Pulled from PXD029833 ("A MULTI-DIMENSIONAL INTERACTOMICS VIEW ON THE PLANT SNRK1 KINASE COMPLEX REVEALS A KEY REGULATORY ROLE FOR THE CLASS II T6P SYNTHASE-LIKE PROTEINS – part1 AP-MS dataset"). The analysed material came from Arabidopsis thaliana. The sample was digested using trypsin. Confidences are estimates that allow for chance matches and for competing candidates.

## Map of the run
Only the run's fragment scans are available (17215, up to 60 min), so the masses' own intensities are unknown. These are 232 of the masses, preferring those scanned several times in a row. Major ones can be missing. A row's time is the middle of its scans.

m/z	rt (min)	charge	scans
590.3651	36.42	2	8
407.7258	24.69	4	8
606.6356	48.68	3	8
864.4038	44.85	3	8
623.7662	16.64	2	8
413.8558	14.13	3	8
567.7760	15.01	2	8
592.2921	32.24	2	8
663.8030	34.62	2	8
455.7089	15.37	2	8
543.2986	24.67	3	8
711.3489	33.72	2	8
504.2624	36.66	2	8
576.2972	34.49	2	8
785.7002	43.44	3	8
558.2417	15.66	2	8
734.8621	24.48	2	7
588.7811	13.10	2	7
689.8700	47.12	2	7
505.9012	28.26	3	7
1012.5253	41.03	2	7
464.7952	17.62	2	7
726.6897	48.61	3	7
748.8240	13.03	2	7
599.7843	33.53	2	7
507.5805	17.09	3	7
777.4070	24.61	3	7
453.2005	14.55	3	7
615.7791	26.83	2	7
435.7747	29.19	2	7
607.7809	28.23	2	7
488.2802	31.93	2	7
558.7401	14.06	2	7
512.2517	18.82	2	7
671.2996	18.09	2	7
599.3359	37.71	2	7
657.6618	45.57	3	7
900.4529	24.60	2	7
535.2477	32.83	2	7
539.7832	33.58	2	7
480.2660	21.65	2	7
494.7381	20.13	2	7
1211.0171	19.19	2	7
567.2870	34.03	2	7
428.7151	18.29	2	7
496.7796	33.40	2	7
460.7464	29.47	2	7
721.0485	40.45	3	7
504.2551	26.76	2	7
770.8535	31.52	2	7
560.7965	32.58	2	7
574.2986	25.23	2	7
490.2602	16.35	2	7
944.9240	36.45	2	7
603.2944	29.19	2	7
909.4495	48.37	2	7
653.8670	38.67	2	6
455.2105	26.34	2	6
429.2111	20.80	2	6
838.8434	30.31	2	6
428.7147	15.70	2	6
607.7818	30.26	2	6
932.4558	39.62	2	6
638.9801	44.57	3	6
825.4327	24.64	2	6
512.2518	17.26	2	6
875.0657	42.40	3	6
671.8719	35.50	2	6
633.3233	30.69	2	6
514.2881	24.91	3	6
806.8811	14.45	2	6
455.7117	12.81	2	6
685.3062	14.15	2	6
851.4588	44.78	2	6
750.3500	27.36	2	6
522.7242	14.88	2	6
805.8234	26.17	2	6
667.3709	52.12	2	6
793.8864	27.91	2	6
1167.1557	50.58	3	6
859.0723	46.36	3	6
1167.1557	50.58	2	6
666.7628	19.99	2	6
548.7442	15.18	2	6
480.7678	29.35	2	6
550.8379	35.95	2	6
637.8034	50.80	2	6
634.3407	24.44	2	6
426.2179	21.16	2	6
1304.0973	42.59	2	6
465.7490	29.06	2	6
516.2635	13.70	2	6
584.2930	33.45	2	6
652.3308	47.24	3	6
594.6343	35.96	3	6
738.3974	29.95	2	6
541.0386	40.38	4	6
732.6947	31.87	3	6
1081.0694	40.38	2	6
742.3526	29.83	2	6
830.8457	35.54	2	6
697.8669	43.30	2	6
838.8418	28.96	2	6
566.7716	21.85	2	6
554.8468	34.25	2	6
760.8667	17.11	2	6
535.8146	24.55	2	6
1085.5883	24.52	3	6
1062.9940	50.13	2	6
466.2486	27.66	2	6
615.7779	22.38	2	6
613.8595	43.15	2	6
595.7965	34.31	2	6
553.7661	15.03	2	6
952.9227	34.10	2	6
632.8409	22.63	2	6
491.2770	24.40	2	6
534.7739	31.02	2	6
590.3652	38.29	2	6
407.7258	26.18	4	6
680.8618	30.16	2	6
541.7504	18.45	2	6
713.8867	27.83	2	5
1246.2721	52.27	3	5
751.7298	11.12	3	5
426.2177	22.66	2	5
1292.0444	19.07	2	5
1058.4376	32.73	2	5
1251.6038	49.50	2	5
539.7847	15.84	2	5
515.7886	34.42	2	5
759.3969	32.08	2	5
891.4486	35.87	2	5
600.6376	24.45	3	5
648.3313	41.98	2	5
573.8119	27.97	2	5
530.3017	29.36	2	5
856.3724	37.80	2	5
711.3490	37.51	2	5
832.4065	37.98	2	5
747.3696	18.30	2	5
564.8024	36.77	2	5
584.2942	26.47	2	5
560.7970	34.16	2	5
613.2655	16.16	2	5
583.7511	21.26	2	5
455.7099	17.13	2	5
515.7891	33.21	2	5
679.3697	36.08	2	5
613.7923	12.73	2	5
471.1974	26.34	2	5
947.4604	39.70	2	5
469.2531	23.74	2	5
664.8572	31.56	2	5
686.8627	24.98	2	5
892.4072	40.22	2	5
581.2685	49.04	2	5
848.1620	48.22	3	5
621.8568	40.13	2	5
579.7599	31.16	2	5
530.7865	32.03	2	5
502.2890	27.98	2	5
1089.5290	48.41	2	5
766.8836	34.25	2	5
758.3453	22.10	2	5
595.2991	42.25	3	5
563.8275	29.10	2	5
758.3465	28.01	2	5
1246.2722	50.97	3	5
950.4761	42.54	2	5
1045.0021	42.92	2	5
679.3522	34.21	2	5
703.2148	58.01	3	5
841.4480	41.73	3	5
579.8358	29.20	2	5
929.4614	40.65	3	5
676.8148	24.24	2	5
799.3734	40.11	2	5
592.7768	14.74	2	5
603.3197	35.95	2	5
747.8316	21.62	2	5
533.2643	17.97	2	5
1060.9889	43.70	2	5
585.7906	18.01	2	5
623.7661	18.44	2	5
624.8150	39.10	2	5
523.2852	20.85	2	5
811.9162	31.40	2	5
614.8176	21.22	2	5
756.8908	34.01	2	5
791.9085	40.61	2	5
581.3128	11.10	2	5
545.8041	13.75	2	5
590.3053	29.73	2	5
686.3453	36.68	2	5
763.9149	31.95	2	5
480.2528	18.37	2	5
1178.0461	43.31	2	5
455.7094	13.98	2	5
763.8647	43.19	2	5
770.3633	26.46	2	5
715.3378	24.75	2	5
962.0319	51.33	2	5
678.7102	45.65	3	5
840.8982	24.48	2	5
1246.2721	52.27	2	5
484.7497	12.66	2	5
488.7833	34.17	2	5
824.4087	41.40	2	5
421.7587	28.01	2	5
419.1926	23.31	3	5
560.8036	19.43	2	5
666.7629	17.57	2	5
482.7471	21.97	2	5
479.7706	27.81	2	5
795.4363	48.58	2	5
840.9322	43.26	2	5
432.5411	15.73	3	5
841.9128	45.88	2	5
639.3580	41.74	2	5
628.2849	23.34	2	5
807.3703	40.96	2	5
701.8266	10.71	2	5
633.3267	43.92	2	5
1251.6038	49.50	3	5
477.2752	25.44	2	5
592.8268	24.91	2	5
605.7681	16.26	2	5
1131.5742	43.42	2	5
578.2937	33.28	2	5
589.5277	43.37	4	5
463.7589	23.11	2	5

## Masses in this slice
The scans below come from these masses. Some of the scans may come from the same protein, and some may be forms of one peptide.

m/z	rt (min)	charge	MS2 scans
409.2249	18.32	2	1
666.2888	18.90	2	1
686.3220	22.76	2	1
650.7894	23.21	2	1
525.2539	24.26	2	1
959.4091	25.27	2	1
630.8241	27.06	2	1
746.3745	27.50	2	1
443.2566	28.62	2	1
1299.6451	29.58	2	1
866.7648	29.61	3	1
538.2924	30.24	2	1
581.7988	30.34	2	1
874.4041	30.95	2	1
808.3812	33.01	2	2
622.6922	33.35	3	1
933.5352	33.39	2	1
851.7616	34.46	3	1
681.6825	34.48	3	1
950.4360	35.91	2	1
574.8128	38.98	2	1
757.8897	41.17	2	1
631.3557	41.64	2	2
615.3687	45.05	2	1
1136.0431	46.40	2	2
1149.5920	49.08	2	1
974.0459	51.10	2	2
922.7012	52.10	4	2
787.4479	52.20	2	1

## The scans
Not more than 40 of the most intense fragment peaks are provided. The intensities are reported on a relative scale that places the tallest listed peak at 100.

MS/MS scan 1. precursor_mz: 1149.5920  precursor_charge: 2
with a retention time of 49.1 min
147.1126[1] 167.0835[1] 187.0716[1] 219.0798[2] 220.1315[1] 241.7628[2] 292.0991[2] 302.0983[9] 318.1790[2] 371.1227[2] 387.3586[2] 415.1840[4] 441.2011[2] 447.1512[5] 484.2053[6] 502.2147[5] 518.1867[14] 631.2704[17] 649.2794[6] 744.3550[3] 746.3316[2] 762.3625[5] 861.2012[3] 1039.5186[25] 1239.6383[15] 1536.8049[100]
Likeliest peptide: DDALSFIPSISLPSNAASFAFK (probable)
From: Outer envelope pore protein 37, chloroplastic (OEP37, O80565)
Fragment matches: 147.1126 y1, 187.0716 internal DA, 302.0983 b3, 415.1840 b4, 484.2053 b5-H2O, 502.2147 b5, 631.2704 b6-H2O, 649.2794 b6, 744.3550 b7-H2O, 762.3625 b7, 1039.5186 y10, 1239.6383 y12, 1536.8049 y15

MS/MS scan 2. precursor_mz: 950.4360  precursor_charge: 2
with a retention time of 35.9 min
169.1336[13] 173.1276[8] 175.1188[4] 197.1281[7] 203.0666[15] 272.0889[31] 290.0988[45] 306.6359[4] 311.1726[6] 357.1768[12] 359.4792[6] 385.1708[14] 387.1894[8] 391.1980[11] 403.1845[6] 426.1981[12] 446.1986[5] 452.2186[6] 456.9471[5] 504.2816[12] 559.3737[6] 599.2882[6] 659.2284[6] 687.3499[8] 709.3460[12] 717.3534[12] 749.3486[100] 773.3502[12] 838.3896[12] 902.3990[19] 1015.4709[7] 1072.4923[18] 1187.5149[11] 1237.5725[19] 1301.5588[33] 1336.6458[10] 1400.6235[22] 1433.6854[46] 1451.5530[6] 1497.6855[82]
Likeliest peptide: SDSLPVNDGLESSFTGM(+15.99)K (confident)
From: Eukaryotic translation initiation factor 2 subunit beta (EIF2B, Q41969)
Fragment matches: 169.1336 internal PV-CO, 197.1281 internal PV, 203.0666 b2, 272.0889 b3-H2O, 290.0988 b3, 311.1726 internal PVN, 385.1708 b4-H2O, 387.1894 internal GLES, 403.1845 b4, 426.1981 internal PVND, 452.2186 y4, 599.2882 y5, 717.3534 y14-CH4SO^2, 749.3486 y14^2, 773.3502 y7, 838.3896 y8-CH4SO, 902.3990 y8, 1015.4709 y9, 1072.4923 y10, 1187.5149 y11, 1237.5725 y12-CH4SO, 1301.5588 y12, 1336.6458 y13-CH4SO, 1400.6235 y13, 1433.6854 y14-CH4SO, 1497.6855 y14

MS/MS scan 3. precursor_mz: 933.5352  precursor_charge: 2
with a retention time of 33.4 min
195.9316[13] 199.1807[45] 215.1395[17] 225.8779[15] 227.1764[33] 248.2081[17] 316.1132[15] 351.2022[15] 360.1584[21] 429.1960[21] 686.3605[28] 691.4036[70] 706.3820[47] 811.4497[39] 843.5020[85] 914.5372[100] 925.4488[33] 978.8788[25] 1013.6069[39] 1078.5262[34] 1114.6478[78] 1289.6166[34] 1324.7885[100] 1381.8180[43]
Likeliest peptide: IIEEGPITVAPQETIKK (probable)
From: Acetyl-CoA carboxylase 2 (ACC2, F4I1L3)
Fragment matches: 199.1807 a2, 215.1395 internal IT, 227.1764 b2, 316.1132 internal EEG, 691.4036 y13^2, 811.4497 y15-H2O^2, 843.5020 y7, 914.5372 y8, 1013.6069 y9, 1114.6478 y10, 1324.7885 y12, 1381.8180 y13

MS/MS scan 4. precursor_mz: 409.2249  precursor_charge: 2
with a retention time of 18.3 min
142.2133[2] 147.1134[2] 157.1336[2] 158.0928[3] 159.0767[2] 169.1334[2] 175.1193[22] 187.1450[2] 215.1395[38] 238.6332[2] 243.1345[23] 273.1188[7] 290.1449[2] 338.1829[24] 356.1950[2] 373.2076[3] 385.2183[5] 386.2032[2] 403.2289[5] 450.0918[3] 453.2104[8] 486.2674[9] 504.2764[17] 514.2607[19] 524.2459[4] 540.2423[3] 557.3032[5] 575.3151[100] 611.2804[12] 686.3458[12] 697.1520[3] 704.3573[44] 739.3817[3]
Likeliest peptide: LEATIDR (confident)
From: 26S proteasome non-ATPase regulatory subunit 12 homolog A (RPN5A, Q9FIB6)
Fragment matches: 158.0928 y1-NH3, 175.1193 y1, 215.1395 a2, 243.1345 b2, 273.1188 y2-NH3, 290.1449 y2, 385.2183 y3-H2O, 386.2032 y3-NH3, 403.2289 y3, 486.2674 y4-H2O, 504.2764 y4, 557.3032 y5-H2O, 575.3151 y5, 686.3458 y6-H2O, 704.3573 y6

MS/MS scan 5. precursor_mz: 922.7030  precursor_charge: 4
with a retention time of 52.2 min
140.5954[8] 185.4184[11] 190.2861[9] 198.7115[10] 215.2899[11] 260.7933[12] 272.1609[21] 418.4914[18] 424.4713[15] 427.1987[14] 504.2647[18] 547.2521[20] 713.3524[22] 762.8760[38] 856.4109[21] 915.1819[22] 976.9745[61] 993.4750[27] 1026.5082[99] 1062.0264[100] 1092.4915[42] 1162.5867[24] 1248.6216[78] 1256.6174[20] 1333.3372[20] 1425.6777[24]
Likeliest peptide: SAISETM(+15.99)ENLVSSSLAVEDALVGLFDHSDHTLQR (probable)
From: Acetyl-CoA carboxylase 2 (ACC2, F4I1L3)
Fragment matches: 272.1609 b3, 713.3524 y12^2, 762.8760 y13^2, 856.4109 y7, 976.9745 y17^2, 993.4750 y8, 1026.5082 y18^2, 1062.0264 y19^2, 1092.4915 b10, 1425.6777 y12

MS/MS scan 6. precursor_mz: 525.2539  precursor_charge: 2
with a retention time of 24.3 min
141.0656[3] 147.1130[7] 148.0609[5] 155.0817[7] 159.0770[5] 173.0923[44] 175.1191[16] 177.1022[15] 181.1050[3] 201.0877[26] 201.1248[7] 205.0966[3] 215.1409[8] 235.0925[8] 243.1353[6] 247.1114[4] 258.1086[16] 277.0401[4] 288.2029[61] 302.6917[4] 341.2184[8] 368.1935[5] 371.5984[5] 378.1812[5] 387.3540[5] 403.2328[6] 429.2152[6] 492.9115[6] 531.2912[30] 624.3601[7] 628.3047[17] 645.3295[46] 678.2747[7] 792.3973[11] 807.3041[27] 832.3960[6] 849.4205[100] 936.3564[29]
Likeliest peptide: AEGFNGADLR (confident)
From: 26S proteasome regulatory subunit 10B homolog A (RPT4A, Q9SEI3)
Fragment matches: 173.0923 a2, 175.1191 y1, 177.1022 internal GF-CO, 201.0877 b2, 205.0966 internal GF, 258.1086 b3, 288.2029 y2, 403.2328 y3, 531.2912 y5, 628.3047 y6-NH3, 645.3295 y6, 792.3973 y7, 832.3960 y8-NH3, 849.4205 y8

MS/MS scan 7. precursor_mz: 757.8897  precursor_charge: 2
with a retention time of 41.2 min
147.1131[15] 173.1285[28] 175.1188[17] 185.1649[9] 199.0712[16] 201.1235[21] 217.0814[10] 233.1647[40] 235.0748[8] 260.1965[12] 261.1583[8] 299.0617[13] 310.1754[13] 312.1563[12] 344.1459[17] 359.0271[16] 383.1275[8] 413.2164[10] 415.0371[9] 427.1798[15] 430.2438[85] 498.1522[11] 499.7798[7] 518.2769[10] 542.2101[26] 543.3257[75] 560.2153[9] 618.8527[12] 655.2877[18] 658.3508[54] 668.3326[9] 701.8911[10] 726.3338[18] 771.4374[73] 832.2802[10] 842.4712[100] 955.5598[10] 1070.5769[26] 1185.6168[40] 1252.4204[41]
Likeliest peptide: ESLDDLALDIPSAR (confident)
From: MA3 DOMAIN-CONTAINING TRANSLATION REGULATORY FACTOR 3 (MRF3, Q8W4Q4)
Fragment matches: 173.1285 internal SL-CO, 175.1188 y1, 199.0712 b2-H2O, 201.1235 internal SL, 217.0814 b2, 312.1563 b3-H2O, 344.1459 internal LDD, 413.2164 y4-NH3, 427.1798 b4-H2O, 430.2438 y4, 542.2101 b5-H2O, 543.3257 y5, 560.2153 b5, 655.2877 b6-H2O, 658.3508 y6, 726.3338 b7-H2O, 771.4374 y7, 842.4712 y8, 955.5598 y9, 1070.5769 y10, 1185.6168 y11

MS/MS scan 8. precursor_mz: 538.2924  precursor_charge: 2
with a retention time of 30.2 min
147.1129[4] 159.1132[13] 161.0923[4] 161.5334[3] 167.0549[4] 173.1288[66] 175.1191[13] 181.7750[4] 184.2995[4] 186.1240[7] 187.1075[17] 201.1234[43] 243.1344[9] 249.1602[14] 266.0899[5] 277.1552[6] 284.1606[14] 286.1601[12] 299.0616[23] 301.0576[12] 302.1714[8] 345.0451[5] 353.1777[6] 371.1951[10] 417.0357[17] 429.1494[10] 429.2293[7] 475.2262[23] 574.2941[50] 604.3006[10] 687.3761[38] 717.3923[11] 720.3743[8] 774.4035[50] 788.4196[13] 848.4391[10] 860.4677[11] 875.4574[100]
Likeliest peptide: SLTSLVNGER (confident)
From: Small ribosomal subunit protein mS78 (rPPR3a) (At1g55890, Q9LG23)
Fragment matches: 173.1288 a2, 175.1191 y1, 201.1234 b2, 284.1606 b3-H2O, 302.1714 b3, 371.1951 b4-H2O, 429.2293 y8-H2O^2, 475.2262 y4, 574.2941 y5, 687.3761 y6, 774.4035 y7, 875.4574 y8

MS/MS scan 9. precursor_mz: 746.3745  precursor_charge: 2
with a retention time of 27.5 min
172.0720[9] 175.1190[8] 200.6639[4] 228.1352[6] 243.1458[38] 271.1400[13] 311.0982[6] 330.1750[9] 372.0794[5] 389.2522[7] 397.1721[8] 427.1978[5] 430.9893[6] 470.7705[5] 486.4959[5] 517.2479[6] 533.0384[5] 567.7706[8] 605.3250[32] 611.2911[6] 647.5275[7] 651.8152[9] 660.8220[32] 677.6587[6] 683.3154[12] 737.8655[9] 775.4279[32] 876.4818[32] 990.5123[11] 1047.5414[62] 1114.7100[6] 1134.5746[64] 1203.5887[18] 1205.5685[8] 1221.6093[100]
Likeliest peptide: GGGVSSGNTGLSETLR (confident)
From: Monothiol glutaredoxin-S17 (GRXS17, Q9ZPH2)
Fragment matches: 172.0720 b3, 175.1190 y1, 243.1458 a4, 271.1400 b4, 389.2522 y3, 427.1978 b6-H2O, 605.3250 y5, 737.8655 precursor-NH3^2, 775.4279 y7, 876.4818 y8, 990.5123 y9, 1047.5414 y10, 1134.5746 y11, 1203.5887 y12-H2O, 1221.6093 y12

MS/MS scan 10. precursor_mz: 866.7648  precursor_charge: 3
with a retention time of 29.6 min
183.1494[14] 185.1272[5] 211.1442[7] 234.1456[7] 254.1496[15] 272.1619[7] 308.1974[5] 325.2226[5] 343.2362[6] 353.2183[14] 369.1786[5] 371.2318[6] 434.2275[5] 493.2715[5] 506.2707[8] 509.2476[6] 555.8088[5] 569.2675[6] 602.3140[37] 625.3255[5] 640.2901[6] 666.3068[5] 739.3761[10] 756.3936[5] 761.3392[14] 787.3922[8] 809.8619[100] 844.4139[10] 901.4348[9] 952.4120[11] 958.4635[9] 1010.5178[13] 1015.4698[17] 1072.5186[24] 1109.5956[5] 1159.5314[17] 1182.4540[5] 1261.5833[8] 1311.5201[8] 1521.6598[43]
Likeliest peptide: LASVPSGGGGGVAVASATSGGGGGGGAPAAESK (confident)
From: hypothetical protein (AT9943_LOCUS7855, A0A5S9X1S0)
Fragment matches: 185.1272 b2, 234.1456 y2, 254.1496 b3-H2O, 272.1619 b3, 343.2362 a4, 353.2183 b4-H2O, 369.1786 internal PAAE, 371.2318 b4, 434.2275 y4, 602.3140 y6, 666.3068 y17^2, 787.3922 y9, 844.4139 y10, 901.4348 y11, 958.4635 y12, 1010.5178 b13, 1015.4698 y13, 1072.5186 y14, 1109.5956 b14, 1159.5314 y15

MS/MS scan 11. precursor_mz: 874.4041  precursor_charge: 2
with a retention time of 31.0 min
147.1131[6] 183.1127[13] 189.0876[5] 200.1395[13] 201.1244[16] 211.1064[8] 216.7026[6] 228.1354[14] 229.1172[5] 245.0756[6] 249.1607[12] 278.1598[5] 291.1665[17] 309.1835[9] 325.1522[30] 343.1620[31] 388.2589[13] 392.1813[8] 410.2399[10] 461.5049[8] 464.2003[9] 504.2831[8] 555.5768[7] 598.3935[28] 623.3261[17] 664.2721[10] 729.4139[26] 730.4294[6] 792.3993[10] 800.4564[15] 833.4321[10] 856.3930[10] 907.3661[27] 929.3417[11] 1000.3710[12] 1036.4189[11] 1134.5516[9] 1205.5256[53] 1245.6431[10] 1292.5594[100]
Likeliest peptide: EVNISGLQNEAEDDSK (confident)
From: K Homology domain-containing protein (AN1_LOCUS3396, A0A654EQR5)
Fragment matches: 147.1131 y1, 200.1395 internal NI-CO, 201.1244 a2, 211.1064 b2-H2O, 228.1354 internal NI, 229.1172 b2, 245.0756 internal ED, 325.1522 b3-H2O, 343.1620 b3, 464.2003 y4, 664.2721 y6, 907.3661 y8, 1205.5256 y11, 1292.5594 y12

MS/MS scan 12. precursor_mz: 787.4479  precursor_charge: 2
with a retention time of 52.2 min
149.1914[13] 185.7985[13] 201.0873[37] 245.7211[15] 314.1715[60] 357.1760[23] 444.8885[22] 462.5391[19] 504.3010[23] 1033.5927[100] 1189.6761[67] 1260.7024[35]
Likeliest peptide: AELAGVFDEVLGLLK (probable)
From: Protein EDS1L (EDS1, Q9XF23)
Fragment matches: 201.0873 b2, 314.1715 b3, 1033.5927 y9, 1189.6761 y11

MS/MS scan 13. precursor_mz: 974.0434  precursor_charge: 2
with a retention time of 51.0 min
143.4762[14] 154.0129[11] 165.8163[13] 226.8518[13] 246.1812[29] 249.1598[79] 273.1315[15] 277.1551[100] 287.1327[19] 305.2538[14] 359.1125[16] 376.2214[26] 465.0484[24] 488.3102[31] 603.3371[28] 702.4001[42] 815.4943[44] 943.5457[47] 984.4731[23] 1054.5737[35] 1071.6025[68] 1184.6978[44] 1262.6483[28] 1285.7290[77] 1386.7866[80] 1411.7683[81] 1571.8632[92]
Likeliest peptide: YLVGQTTLQQLVDELVK (confident)
From: Small ribosomal subunit protein mS78 (rPPR3a) (At1g55890, Q9LG23)
Fragment matches: 246.1812 y2, 249.1598 a2, 277.1551 b2, 287.1327 internal GQT, 376.2214 b3, 488.3102 y4, 603.3371 y5, 702.4001 y6, 815.4943 y7, 943.5457 y8, 1054.5737 y9-NH3, 1071.6025 y9, 1184.6978 y10, 1285.7290 y11, 1386.7866 y12, 1571.8632 y14

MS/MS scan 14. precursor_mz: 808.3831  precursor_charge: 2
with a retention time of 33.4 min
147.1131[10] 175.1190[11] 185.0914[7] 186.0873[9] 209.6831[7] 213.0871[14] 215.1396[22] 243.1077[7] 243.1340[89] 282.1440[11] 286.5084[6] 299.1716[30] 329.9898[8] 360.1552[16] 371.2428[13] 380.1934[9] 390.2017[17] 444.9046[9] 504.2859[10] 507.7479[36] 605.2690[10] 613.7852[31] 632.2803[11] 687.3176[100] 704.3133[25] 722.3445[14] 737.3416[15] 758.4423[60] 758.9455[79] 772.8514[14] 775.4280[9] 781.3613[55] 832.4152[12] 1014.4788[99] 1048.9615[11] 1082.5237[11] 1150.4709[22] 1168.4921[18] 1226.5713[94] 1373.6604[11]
Likeliest peptide: IEFPDPNVANENEK (probable)
From: C2 domain-containing protein (Q9FJ58)
Fragment matches: 147.1131 y1, 185.0914 internal PD-CO, 186.0873 internal AN, 213.0871 internal PD, 215.1396 a2, 243.1340 b2, 360.1552 internal FPD, 390.2017 b3, 507.7479 y9^2, 605.2690 y11-NH3^2, 613.7852 y11^2, 687.3176 y12^2, 704.3133 y6, 1014.4788 y9, 1226.5713 b11

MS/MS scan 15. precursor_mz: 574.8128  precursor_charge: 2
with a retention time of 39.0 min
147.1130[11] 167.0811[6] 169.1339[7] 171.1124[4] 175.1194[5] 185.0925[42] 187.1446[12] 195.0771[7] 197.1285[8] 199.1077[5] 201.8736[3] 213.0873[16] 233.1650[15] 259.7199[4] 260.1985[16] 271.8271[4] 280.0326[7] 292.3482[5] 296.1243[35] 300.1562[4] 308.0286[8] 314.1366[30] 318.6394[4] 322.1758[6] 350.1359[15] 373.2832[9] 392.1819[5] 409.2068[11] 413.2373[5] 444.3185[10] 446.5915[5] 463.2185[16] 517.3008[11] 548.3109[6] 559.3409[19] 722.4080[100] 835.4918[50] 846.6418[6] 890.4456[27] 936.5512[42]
Likeliest peptide: DPTIYDALIK (confident)
From: RuvB-like protein 1 (RIN1, Q9FMR9)
Fragment matches: 147.1130 y1, 171.1124 internal PT-CO, 185.0925 a2, 195.0771 b2-H2O, 199.1077 internal PT, 213.0873 b2, 260.1985 y2, 296.1243 b3-H2O, 300.1562 internal DAL, 314.1366 b3, 350.1359 internal YDA, 373.2832 y3, 392.1819 internal IYD, 409.2068 b4-H2O, 413.2373 internal DALI, 444.3185 y4, 463.2185 internal IYDA, 517.3008 y9^2, 559.3409 y5, 722.4080 y6, 835.4918 y7, 936.5512 y8

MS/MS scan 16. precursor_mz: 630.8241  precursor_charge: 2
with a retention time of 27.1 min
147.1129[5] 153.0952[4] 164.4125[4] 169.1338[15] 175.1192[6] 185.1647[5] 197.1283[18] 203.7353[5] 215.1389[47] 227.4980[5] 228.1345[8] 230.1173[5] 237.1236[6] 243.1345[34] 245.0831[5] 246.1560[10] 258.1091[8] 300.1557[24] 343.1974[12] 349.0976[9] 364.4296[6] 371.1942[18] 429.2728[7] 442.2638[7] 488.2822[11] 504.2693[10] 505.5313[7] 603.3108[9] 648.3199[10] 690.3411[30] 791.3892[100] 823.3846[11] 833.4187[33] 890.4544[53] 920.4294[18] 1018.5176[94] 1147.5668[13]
Likeliest peptide: LEGAVTSDIEAR (confident)
From: Ubiquitin carboxyl-terminal hydrolase 2 (UBP2, Q8W4N3)
Fragment matches: 175.1192 y1, 215.1389 a2, 228.1345 internal GAV, 243.1345 b2, 246.1560 y2, 258.1091 internal EGA, 300.1557 b3, 343.1974 a4, 371.1942 b4, 488.2822 y4, 603.3108 y5, 690.3411 y6, 791.3892 y7, 890.4544 y8, 1018.5176 y10, 1147.5668 y11

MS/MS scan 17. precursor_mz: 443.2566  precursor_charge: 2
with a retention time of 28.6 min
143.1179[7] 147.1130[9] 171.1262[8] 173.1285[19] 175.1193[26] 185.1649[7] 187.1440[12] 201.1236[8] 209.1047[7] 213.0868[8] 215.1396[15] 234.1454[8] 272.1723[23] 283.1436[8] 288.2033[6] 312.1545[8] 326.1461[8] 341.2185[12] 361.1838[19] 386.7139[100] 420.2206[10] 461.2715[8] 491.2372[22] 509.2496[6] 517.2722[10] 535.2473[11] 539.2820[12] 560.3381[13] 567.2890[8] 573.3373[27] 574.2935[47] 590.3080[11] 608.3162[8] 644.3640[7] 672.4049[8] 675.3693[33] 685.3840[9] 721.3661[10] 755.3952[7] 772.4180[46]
Likeliest peptide: LPDVNLSK (confident)
From: Zinc finger CCCH domain-containing protein 17 (At2g02160, Q9ZUM0)
Fragment matches: 147.1130 y1, 234.1454 y2, 312.1545 internal PDV, 386.7139 y7^2, 461.2715 y4, 539.2820 b5, 560.3381 y5, 675.3693 y6, 755.3952 y7-NH3, 772.4180 y7

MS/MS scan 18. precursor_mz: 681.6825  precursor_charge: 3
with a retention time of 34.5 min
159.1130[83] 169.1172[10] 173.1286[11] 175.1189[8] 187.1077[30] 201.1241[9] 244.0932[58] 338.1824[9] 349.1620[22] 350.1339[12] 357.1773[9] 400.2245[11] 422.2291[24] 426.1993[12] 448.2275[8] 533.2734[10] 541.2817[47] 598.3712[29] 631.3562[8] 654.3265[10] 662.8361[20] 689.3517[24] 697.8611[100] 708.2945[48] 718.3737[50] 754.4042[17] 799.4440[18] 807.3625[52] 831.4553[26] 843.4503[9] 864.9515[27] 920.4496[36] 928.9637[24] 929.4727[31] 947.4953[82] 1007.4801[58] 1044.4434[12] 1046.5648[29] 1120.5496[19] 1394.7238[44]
Likeliest peptide: SVEGYIPNHVGYEPVVQR (probable)
From: Zinc finger CCCH domain-containing protein 17 (At2g02160, Q9ZUM0)
Fragment matches: 159.1130 a2, 175.1189 y1, 187.1077 b2, 349.1620 internal PNH, 350.1339 internal EGY, 448.2275 internal PNHV, 598.3712 y5, 689.3517 y12-NH3^2, 697.8611 y12^2, 754.4042 y13^2, 920.4496 y16-NH3^2, 928.9637 y16^2, 929.4727 y8-H2O, 947.4953 y8, 1046.5648 y9, 1394.7238 y12

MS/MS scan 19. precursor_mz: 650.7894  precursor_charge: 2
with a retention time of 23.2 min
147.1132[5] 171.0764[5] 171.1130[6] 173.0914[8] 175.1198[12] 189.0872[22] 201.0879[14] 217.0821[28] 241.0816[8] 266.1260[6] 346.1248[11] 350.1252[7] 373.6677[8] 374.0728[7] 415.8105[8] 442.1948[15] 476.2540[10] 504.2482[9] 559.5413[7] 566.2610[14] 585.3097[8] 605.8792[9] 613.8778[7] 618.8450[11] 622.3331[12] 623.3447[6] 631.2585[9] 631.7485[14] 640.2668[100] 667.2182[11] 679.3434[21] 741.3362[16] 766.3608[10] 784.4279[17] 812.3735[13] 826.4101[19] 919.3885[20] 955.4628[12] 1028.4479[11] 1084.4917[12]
Likeliest peptide: SEEEFINAM(+15.99)SK (confident)
From: Thioredoxin O1, mitochondrial (At2g35010, O64764)
Fragment matches: 147.1132 y1, 189.0872 a2, 217.0821 b2, 346.1248 b3, 504.2482 internal EFIN, 566.2610 y5, 679.3434 y6, 826.4101 y7, 955.4628 y8, 1084.4917 y9

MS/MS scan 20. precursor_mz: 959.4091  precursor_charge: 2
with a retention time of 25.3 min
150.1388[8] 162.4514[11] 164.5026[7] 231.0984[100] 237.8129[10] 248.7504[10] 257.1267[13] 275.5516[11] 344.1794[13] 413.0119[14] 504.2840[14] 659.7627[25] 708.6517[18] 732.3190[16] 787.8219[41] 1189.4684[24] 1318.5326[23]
Likeliest peptide: IGHESSENGDYEQQIPD (probable)
From: AT-hook motif nuclear-localized protein 14 (AHL14, A1L4X7)
Fragment matches: 231.0984 y2, 257.1267 internal QQ, 344.1794 y3, 659.7627 b12^2, 787.8219 b14^2, 1189.4684 b11, 1318.5326 b12

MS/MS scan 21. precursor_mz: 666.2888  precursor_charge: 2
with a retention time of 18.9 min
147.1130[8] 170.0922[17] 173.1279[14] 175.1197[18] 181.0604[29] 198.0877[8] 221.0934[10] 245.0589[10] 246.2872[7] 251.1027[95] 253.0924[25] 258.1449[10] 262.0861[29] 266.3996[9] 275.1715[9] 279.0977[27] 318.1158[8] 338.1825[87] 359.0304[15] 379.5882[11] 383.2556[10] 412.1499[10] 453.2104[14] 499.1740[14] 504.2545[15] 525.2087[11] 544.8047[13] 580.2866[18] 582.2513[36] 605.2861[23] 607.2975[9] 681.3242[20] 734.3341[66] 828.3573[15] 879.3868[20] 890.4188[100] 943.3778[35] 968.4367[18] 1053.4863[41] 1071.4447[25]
Likeliest peptide: DYYGVESNEQK (confident)
From: hypothetical protein (AT9943_LOCUS623, A0A7G2DRZ1)
Fragment matches: 147.1130 y1, 221.0934 internal YG, 251.1027 a2, 258.1449 y2-NH3, 275.1715 y2, 279.0977 b2, 605.2861 y5, 734.3341 y6, 890.4188 y8, 1053.4863 y9
Further peaks fit a co-eluting peptide: NM(+15.99)QDM(+15.99)VEDYR, charge 2, m/z 666.76; its peaks: 175.1197 y1, 262.0861 b2, 338.1825 y2, 453.2104 y3, 582.2513 y4, 681.3242 y5, 828.3573 y6, 943.3778 y7, 1071.4447 y8

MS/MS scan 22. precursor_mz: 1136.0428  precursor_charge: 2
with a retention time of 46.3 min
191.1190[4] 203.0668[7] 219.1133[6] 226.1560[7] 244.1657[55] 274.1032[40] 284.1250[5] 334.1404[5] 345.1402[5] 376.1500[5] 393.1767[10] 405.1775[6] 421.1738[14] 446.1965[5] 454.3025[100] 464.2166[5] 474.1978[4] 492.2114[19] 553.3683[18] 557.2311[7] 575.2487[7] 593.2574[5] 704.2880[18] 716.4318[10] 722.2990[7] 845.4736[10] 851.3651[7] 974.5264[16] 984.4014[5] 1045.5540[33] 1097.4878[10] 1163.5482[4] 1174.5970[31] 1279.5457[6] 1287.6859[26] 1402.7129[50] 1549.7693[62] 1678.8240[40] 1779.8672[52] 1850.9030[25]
Likeliest peptide: SDAFATEFDLEAEEYVPLPK (confident)
From: RuvB-like protein 1 (RIN1, Q9FMR9)
Fragment matches: 191.1190 internal AF-CO, 203.0668 b2, 219.1133 internal AF, 226.1560 y2-H2O, 244.1657 y2, 274.1032 b3, 334.1404 internal DAF, 393.1767 a4, 405.1775 internal DAFA, 421.1738 b4, 454.3025 y4, 464.2166 a5, 474.1978 b5-H2O, 492.2114 b5, 553.3683 y5, 575.2487 b6-H2O, 593.2574 b6, 704.2880 b7-H2O, 716.4318 y6, 722.2990 b7, 845.4736 y7, 851.3651 b8-H2O, 974.5264 y8, 984.4014 b9, 1045.5540 y9, 1097.4878 b10, 1174.5970 y10, 1279.5457 b12-H2O, 1287.6859 y11, 1402.7129 y12, 1549.7693 y13, 1678.8240 y14, 1779.8672 y15, 1850.9030 y16

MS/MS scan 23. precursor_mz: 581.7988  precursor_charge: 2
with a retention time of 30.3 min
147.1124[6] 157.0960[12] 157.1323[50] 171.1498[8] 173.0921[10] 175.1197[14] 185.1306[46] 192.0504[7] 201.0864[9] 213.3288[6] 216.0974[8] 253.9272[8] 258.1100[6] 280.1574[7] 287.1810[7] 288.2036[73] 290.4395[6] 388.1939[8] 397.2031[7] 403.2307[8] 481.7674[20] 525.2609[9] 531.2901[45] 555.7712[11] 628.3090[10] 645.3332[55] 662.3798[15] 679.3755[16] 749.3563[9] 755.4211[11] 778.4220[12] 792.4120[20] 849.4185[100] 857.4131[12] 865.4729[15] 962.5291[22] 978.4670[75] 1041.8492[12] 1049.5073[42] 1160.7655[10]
Compared with scan 6, this peptide measures about 113.09 Da heavier. Recurring here: scan 6's y1, y2, y3, y5, y6 and y8.
Likeliest peptide: LAEGFNGADLR (confident)
From: 26S proteasome regulatory subunit 10B homolog A (RPT4A, Q9SEI3)
Fragment matches: 157.1323 a2, 173.0921 internal AE-CO, 175.1197 y1, 185.1306 b2, 201.0864 internal AE, 258.1100 internal AEG, 288.2036 y2, 388.1939 y7-NH3^2, 403.2307 y3, 525.2609 y10^2, 531.2901 y5, 628.3090 y6-NH3, 645.3332 y6, 849.4185 y8, 978.4670 y9, 1049.5073 y10

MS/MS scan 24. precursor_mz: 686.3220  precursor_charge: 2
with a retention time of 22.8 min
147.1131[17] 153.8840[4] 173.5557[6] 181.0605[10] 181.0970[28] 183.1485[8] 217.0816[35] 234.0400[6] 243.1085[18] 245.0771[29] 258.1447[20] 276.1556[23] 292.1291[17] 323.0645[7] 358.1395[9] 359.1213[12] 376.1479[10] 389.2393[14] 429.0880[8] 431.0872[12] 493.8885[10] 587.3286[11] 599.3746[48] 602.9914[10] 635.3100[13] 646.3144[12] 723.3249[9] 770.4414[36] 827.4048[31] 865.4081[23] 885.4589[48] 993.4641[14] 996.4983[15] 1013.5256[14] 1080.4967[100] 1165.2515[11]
Likeliest peptide: DENQDGNPLIEK (confident)
From: K Homology domain-containing protein (AN1_LOCUS3396, A0A654EQR5)
Fragment matches: 147.1131 y1, 217.0816 a2, 243.1085 internal NQ, 245.0771 b2, 258.1447 y2-H2O, 276.1556 y2, 359.1213 b3, 389.2393 y3, 599.3746 y5, 770.4414 y7, 996.4983 y9-NH3, 1013.5256 y9

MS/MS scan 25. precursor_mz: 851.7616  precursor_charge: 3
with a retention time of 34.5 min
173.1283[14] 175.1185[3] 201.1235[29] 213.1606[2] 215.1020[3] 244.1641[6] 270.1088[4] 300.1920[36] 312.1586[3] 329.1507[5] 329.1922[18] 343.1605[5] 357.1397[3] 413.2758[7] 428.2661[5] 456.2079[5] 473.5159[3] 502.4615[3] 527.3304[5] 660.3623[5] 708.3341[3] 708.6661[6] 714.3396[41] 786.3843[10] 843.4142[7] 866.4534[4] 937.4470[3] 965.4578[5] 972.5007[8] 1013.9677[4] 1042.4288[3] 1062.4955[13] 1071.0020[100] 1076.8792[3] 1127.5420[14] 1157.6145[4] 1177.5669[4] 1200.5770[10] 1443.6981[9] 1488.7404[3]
Likeliest peptide: TVVLPDGSVNGAGSVNGYHSDVVPGR (probable)
From: Acetyl-CoA carboxylase 2 (ACC2, F4I1L3)
Fragment matches: 173.1283 a2, 175.1185 y1, 201.1235 b2, 213.1606 internal VL, 215.1020 internal DV, 270.1088 internal PDG, 300.1920 b3, 329.1922 y3, 357.1397 internal PDGS, 413.2758 b4, 428.2661 y4, 456.2079 internal PDGSV, 527.3304 y5, 786.3843 y16^2, 843.4142 y17^2, 866.4534 y8, 1013.9677 b21^2, 1062.4955 y22-NH3^2, 1071.0020 y22^2, 1127.5420 y23^2, 1200.5770 y11, 1443.6981 y14

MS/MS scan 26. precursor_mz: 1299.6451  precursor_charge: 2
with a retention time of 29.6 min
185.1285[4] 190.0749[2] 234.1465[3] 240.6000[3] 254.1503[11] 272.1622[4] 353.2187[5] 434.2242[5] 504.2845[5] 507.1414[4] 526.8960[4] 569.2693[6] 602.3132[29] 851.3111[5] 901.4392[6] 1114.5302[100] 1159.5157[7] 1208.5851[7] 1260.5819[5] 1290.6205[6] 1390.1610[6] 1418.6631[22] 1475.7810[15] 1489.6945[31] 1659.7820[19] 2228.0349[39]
Same neutral mass as scan 10, at another charge and at about the same time. The peaks in common include that scan's b2, b3, y2, y4, y6, y11 and y15.
Likeliest peptide: LASVPSGGGGGVAVASATSGGGGGGGAPAAESK (probable)
From: hypothetical protein (AT9943_LOCUS7855, A0A5S9X1S0)
Fragment matches: 185.1285 b2, 234.1465 y2, 254.1503 b3-H2O, 272.1622 b3, 353.2187 b4-H2O, 434.2242 y4, 602.3132 y6, 901.4392 y11, 1114.5302 y29^2, 1159.5157 y15, 1260.5819 y16, 1290.6205 precursor-H2O^2, 1418.6631 y18, 1489.6945 y19, 1659.7820 y21, 2228.0349 y29

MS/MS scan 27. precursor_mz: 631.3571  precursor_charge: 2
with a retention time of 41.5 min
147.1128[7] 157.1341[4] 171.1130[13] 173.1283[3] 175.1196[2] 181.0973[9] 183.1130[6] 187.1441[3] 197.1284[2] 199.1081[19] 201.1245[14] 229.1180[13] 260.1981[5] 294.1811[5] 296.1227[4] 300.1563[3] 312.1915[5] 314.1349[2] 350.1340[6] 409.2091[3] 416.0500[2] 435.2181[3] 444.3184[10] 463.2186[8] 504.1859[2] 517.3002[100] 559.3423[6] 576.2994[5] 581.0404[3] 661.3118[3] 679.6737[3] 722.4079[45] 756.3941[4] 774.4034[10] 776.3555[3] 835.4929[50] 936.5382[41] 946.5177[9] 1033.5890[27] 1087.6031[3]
Compared with scan 15, this peptide measures about 113.09 Da heavier. Recurring here: scan 15's y1, y2, y4, y5, y6, y7, y8 and y9^2.
Likeliest peptide: LDPTIYDALIK (confident)
From: RuvB-like protein 1 (RIN1, Q9FMR9)
Fragment matches: 147.1128 y1, 171.1130 internal PT-CO, 181.0973 internal PT-H2O, 199.1081 internal PT, 201.1245 a2, 229.1180 b2, 260.1981 y2, 294.1811 internal PTI-H2O, 296.1227 internal DPT-H2O, 300.1563 internal DAL, 312.1915 internal PTI, 314.1349 internal DPT, 350.1340 internal YDA, 409.2091 b4-H2O, 444.3184 y4, 463.2186 internal IYDA, 517.3002 y9^2, 559.3423 y5, 722.4079 y6, 835.4929 y7, 936.5382 y8, 1033.5890 y9

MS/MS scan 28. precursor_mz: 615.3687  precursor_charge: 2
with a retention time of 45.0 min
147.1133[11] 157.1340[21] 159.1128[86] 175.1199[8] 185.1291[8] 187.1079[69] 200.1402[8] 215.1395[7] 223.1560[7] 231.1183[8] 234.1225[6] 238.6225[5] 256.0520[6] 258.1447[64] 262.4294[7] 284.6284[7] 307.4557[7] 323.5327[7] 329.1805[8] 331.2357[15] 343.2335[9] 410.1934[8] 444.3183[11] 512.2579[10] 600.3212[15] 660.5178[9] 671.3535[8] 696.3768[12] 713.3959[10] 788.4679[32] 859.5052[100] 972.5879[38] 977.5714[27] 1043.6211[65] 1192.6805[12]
Likeliest peptide: SVAIANMVLALK (confident)
From: Acetyl-CoA carboxylase 2 (ACC2, F4I1L3)
Fragment matches: 147.1133 y1, 157.1340 internal AI-CO, 159.1128 a2, 185.1291 internal AI, 187.1079 b2, 231.1183 internal MV, 258.1447 b3, 331.2357 y3, 444.3183 y4, 788.4679 y7, 859.5052 y8, 972.5879 y9, 1043.6211 y10

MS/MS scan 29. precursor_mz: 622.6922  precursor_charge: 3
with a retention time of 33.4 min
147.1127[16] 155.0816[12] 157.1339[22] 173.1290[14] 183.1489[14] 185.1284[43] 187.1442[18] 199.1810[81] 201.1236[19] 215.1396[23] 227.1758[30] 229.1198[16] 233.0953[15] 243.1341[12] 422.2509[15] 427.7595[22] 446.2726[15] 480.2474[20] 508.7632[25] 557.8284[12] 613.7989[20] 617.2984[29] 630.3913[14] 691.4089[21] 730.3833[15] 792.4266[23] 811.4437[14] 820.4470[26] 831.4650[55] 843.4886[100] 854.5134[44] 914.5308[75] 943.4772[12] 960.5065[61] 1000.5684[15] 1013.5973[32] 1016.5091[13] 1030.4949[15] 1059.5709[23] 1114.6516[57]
The same neutral mass as scan 3, in a different charge state and at about the same time. The peaks in common include that scan's b2, y7, y8, y9, y10 and y13^2.
Likeliest peptide: IIEEGPITVAPQETIKK (probable)
From: Acetyl-CoA carboxylase 2 (ACC2, F4I1L3)
Fragment matches: 147.1127 y1, 155.0816 internal GP, 173.1290 internal TV-CO, 187.1442 internal IT-CO, 199.1810 a2, 201.1236 internal TV, 215.1396 internal IT, 227.1758 b2, 243.1341 internal IE, 422.2509 y7^2, 557.8284 y10^2, 691.4089 y13^2, 811.4437 y15-H2O^2, 820.4470 y15^2, 843.4886 y7, 914.5308 y8, 1013.5973 y9, 1114.6516 y10
Further peaks fit a co-eluting peptide: ALVENSAITLGR, charge 2, m/z 622.35; its peaks: 185.1284 b2, 446.2726 y4, 630.3913 y6, 831.4650 y8, 960.5065 y9

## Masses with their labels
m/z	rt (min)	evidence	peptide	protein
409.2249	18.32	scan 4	LEATIDR	RPN5A
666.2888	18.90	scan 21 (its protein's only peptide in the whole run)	DYYGVESNEQK	hypothetical protein (A0A7G2DRZ1) (rests on one peptide)
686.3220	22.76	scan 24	DENQDGNPLIEK	K Homology domain-containing protein (A0A654EQR5)
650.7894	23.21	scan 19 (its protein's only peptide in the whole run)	SEEEFINAM(+15.99)SK	At2g35010 (rests on one peptide)
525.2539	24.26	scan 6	AEGFNGADLR	RPT4A
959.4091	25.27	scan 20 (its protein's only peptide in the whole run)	IGHESSENGDYEQQIPD	AHL14 (rests on one peptide)
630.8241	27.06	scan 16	LEGAVTSDIEAR	UBP2
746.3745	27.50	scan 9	GGGVSSGNTGLSETLR	GRXS17
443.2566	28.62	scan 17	LPDVNLSK	At2g02160
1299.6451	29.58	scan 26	LASVPSGGGGGVAVASATSGGGGGGGAPAAESK	hypothetical protein (A0A5S9X1S0)
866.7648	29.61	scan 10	LASVPSGGGGGVAVASATSGGGGGGGAPAAESK	hypothetical protein (A0A5S9X1S0)
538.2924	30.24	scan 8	SLTSLVNGER	At1g55890
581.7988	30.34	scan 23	LAEGFNGADLR	RPT4A
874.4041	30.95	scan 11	EVNISGLQNEAEDDSK	K Homology domain-containing protein (A0A654EQR5)
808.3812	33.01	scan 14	IEFPDPNVANENEK	C2 domain-containing protein (Q9FJ58)
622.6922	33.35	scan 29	IIEEGPITVAPQETIKK	ACC2
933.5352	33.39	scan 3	IIEEGPITVAPQETIKK	ACC2
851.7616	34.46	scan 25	TVVLPDGSVNGAGSVNGYHSDVVPGR	ACC2
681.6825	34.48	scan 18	SVEGYIPNHVGYEPVVQR	At2g02160
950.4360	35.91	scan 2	SDSLPVNDGLESSFTGM(+15.99)K	EIF2B
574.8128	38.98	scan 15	DPTIYDALIK	RIN1
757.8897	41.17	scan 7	ESLDDLALDIPSAR	MRF3
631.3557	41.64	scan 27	LDPTIYDALIK	RIN1
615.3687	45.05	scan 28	SVAIANMVLALK	ACC2
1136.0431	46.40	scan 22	SDAFATEFDLEAEEYVPLPK	RIN1
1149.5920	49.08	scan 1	DDALSFIPSISLPSNAASFAFK	OEP37
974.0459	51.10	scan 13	YLVGQTTLQQLVDELVK	At1g55890
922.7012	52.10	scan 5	SAISETM(+15.99)ENLVSSSLAVEDALVGLFDHSDHTLQR	ACC2
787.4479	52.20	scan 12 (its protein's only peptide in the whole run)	AELAGVFDEVLGLLK	EDS1 (rests on one peptide)

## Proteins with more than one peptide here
- Scans 3, 5, 25, 28 and 29: 4 peptides of Acetyl-CoA carboxylase 2 (ACC2, F4I1L3). These scans cover residues 96-121, 403-419, 595-606 and 1138-1171 of its 2355 residues.
- Scans 6 and 23: 2 peptides of 26S proteasome regulatory subunit 10B homolog A (RPT4A, Q9SEI3). These scans cover residues 340-350 of its 399 residues.
- Scans 8 and 13: 2 peptides of Small ribosomal subunit protein mS78 (rPPR3a) (At1g55890, Q9LG23). These scans cover residues 43-52 and 351-367 of its 398 residues.
- Scans 11 and 24: 2 peptides of K Homology domain-containing protein (AN1_LOCUS3396, A0A654EQR5). These scans cover residues 94-105 and 148-163 of its 763 residues.
- Scans 15, 22 and 27: 3 peptides of RuvB-like protein 1 (RIN1, Q9FMR9). These scans cover residues 175-185 and 209-228 of its 458 residues.
- Scans 17 and 18: 2 peptides of Zinc finger CCCH domain-containing protein 17 (At2g02160, Q9ZUM0). These scans cover residues 175-182 and 206-223 of its 669 residues.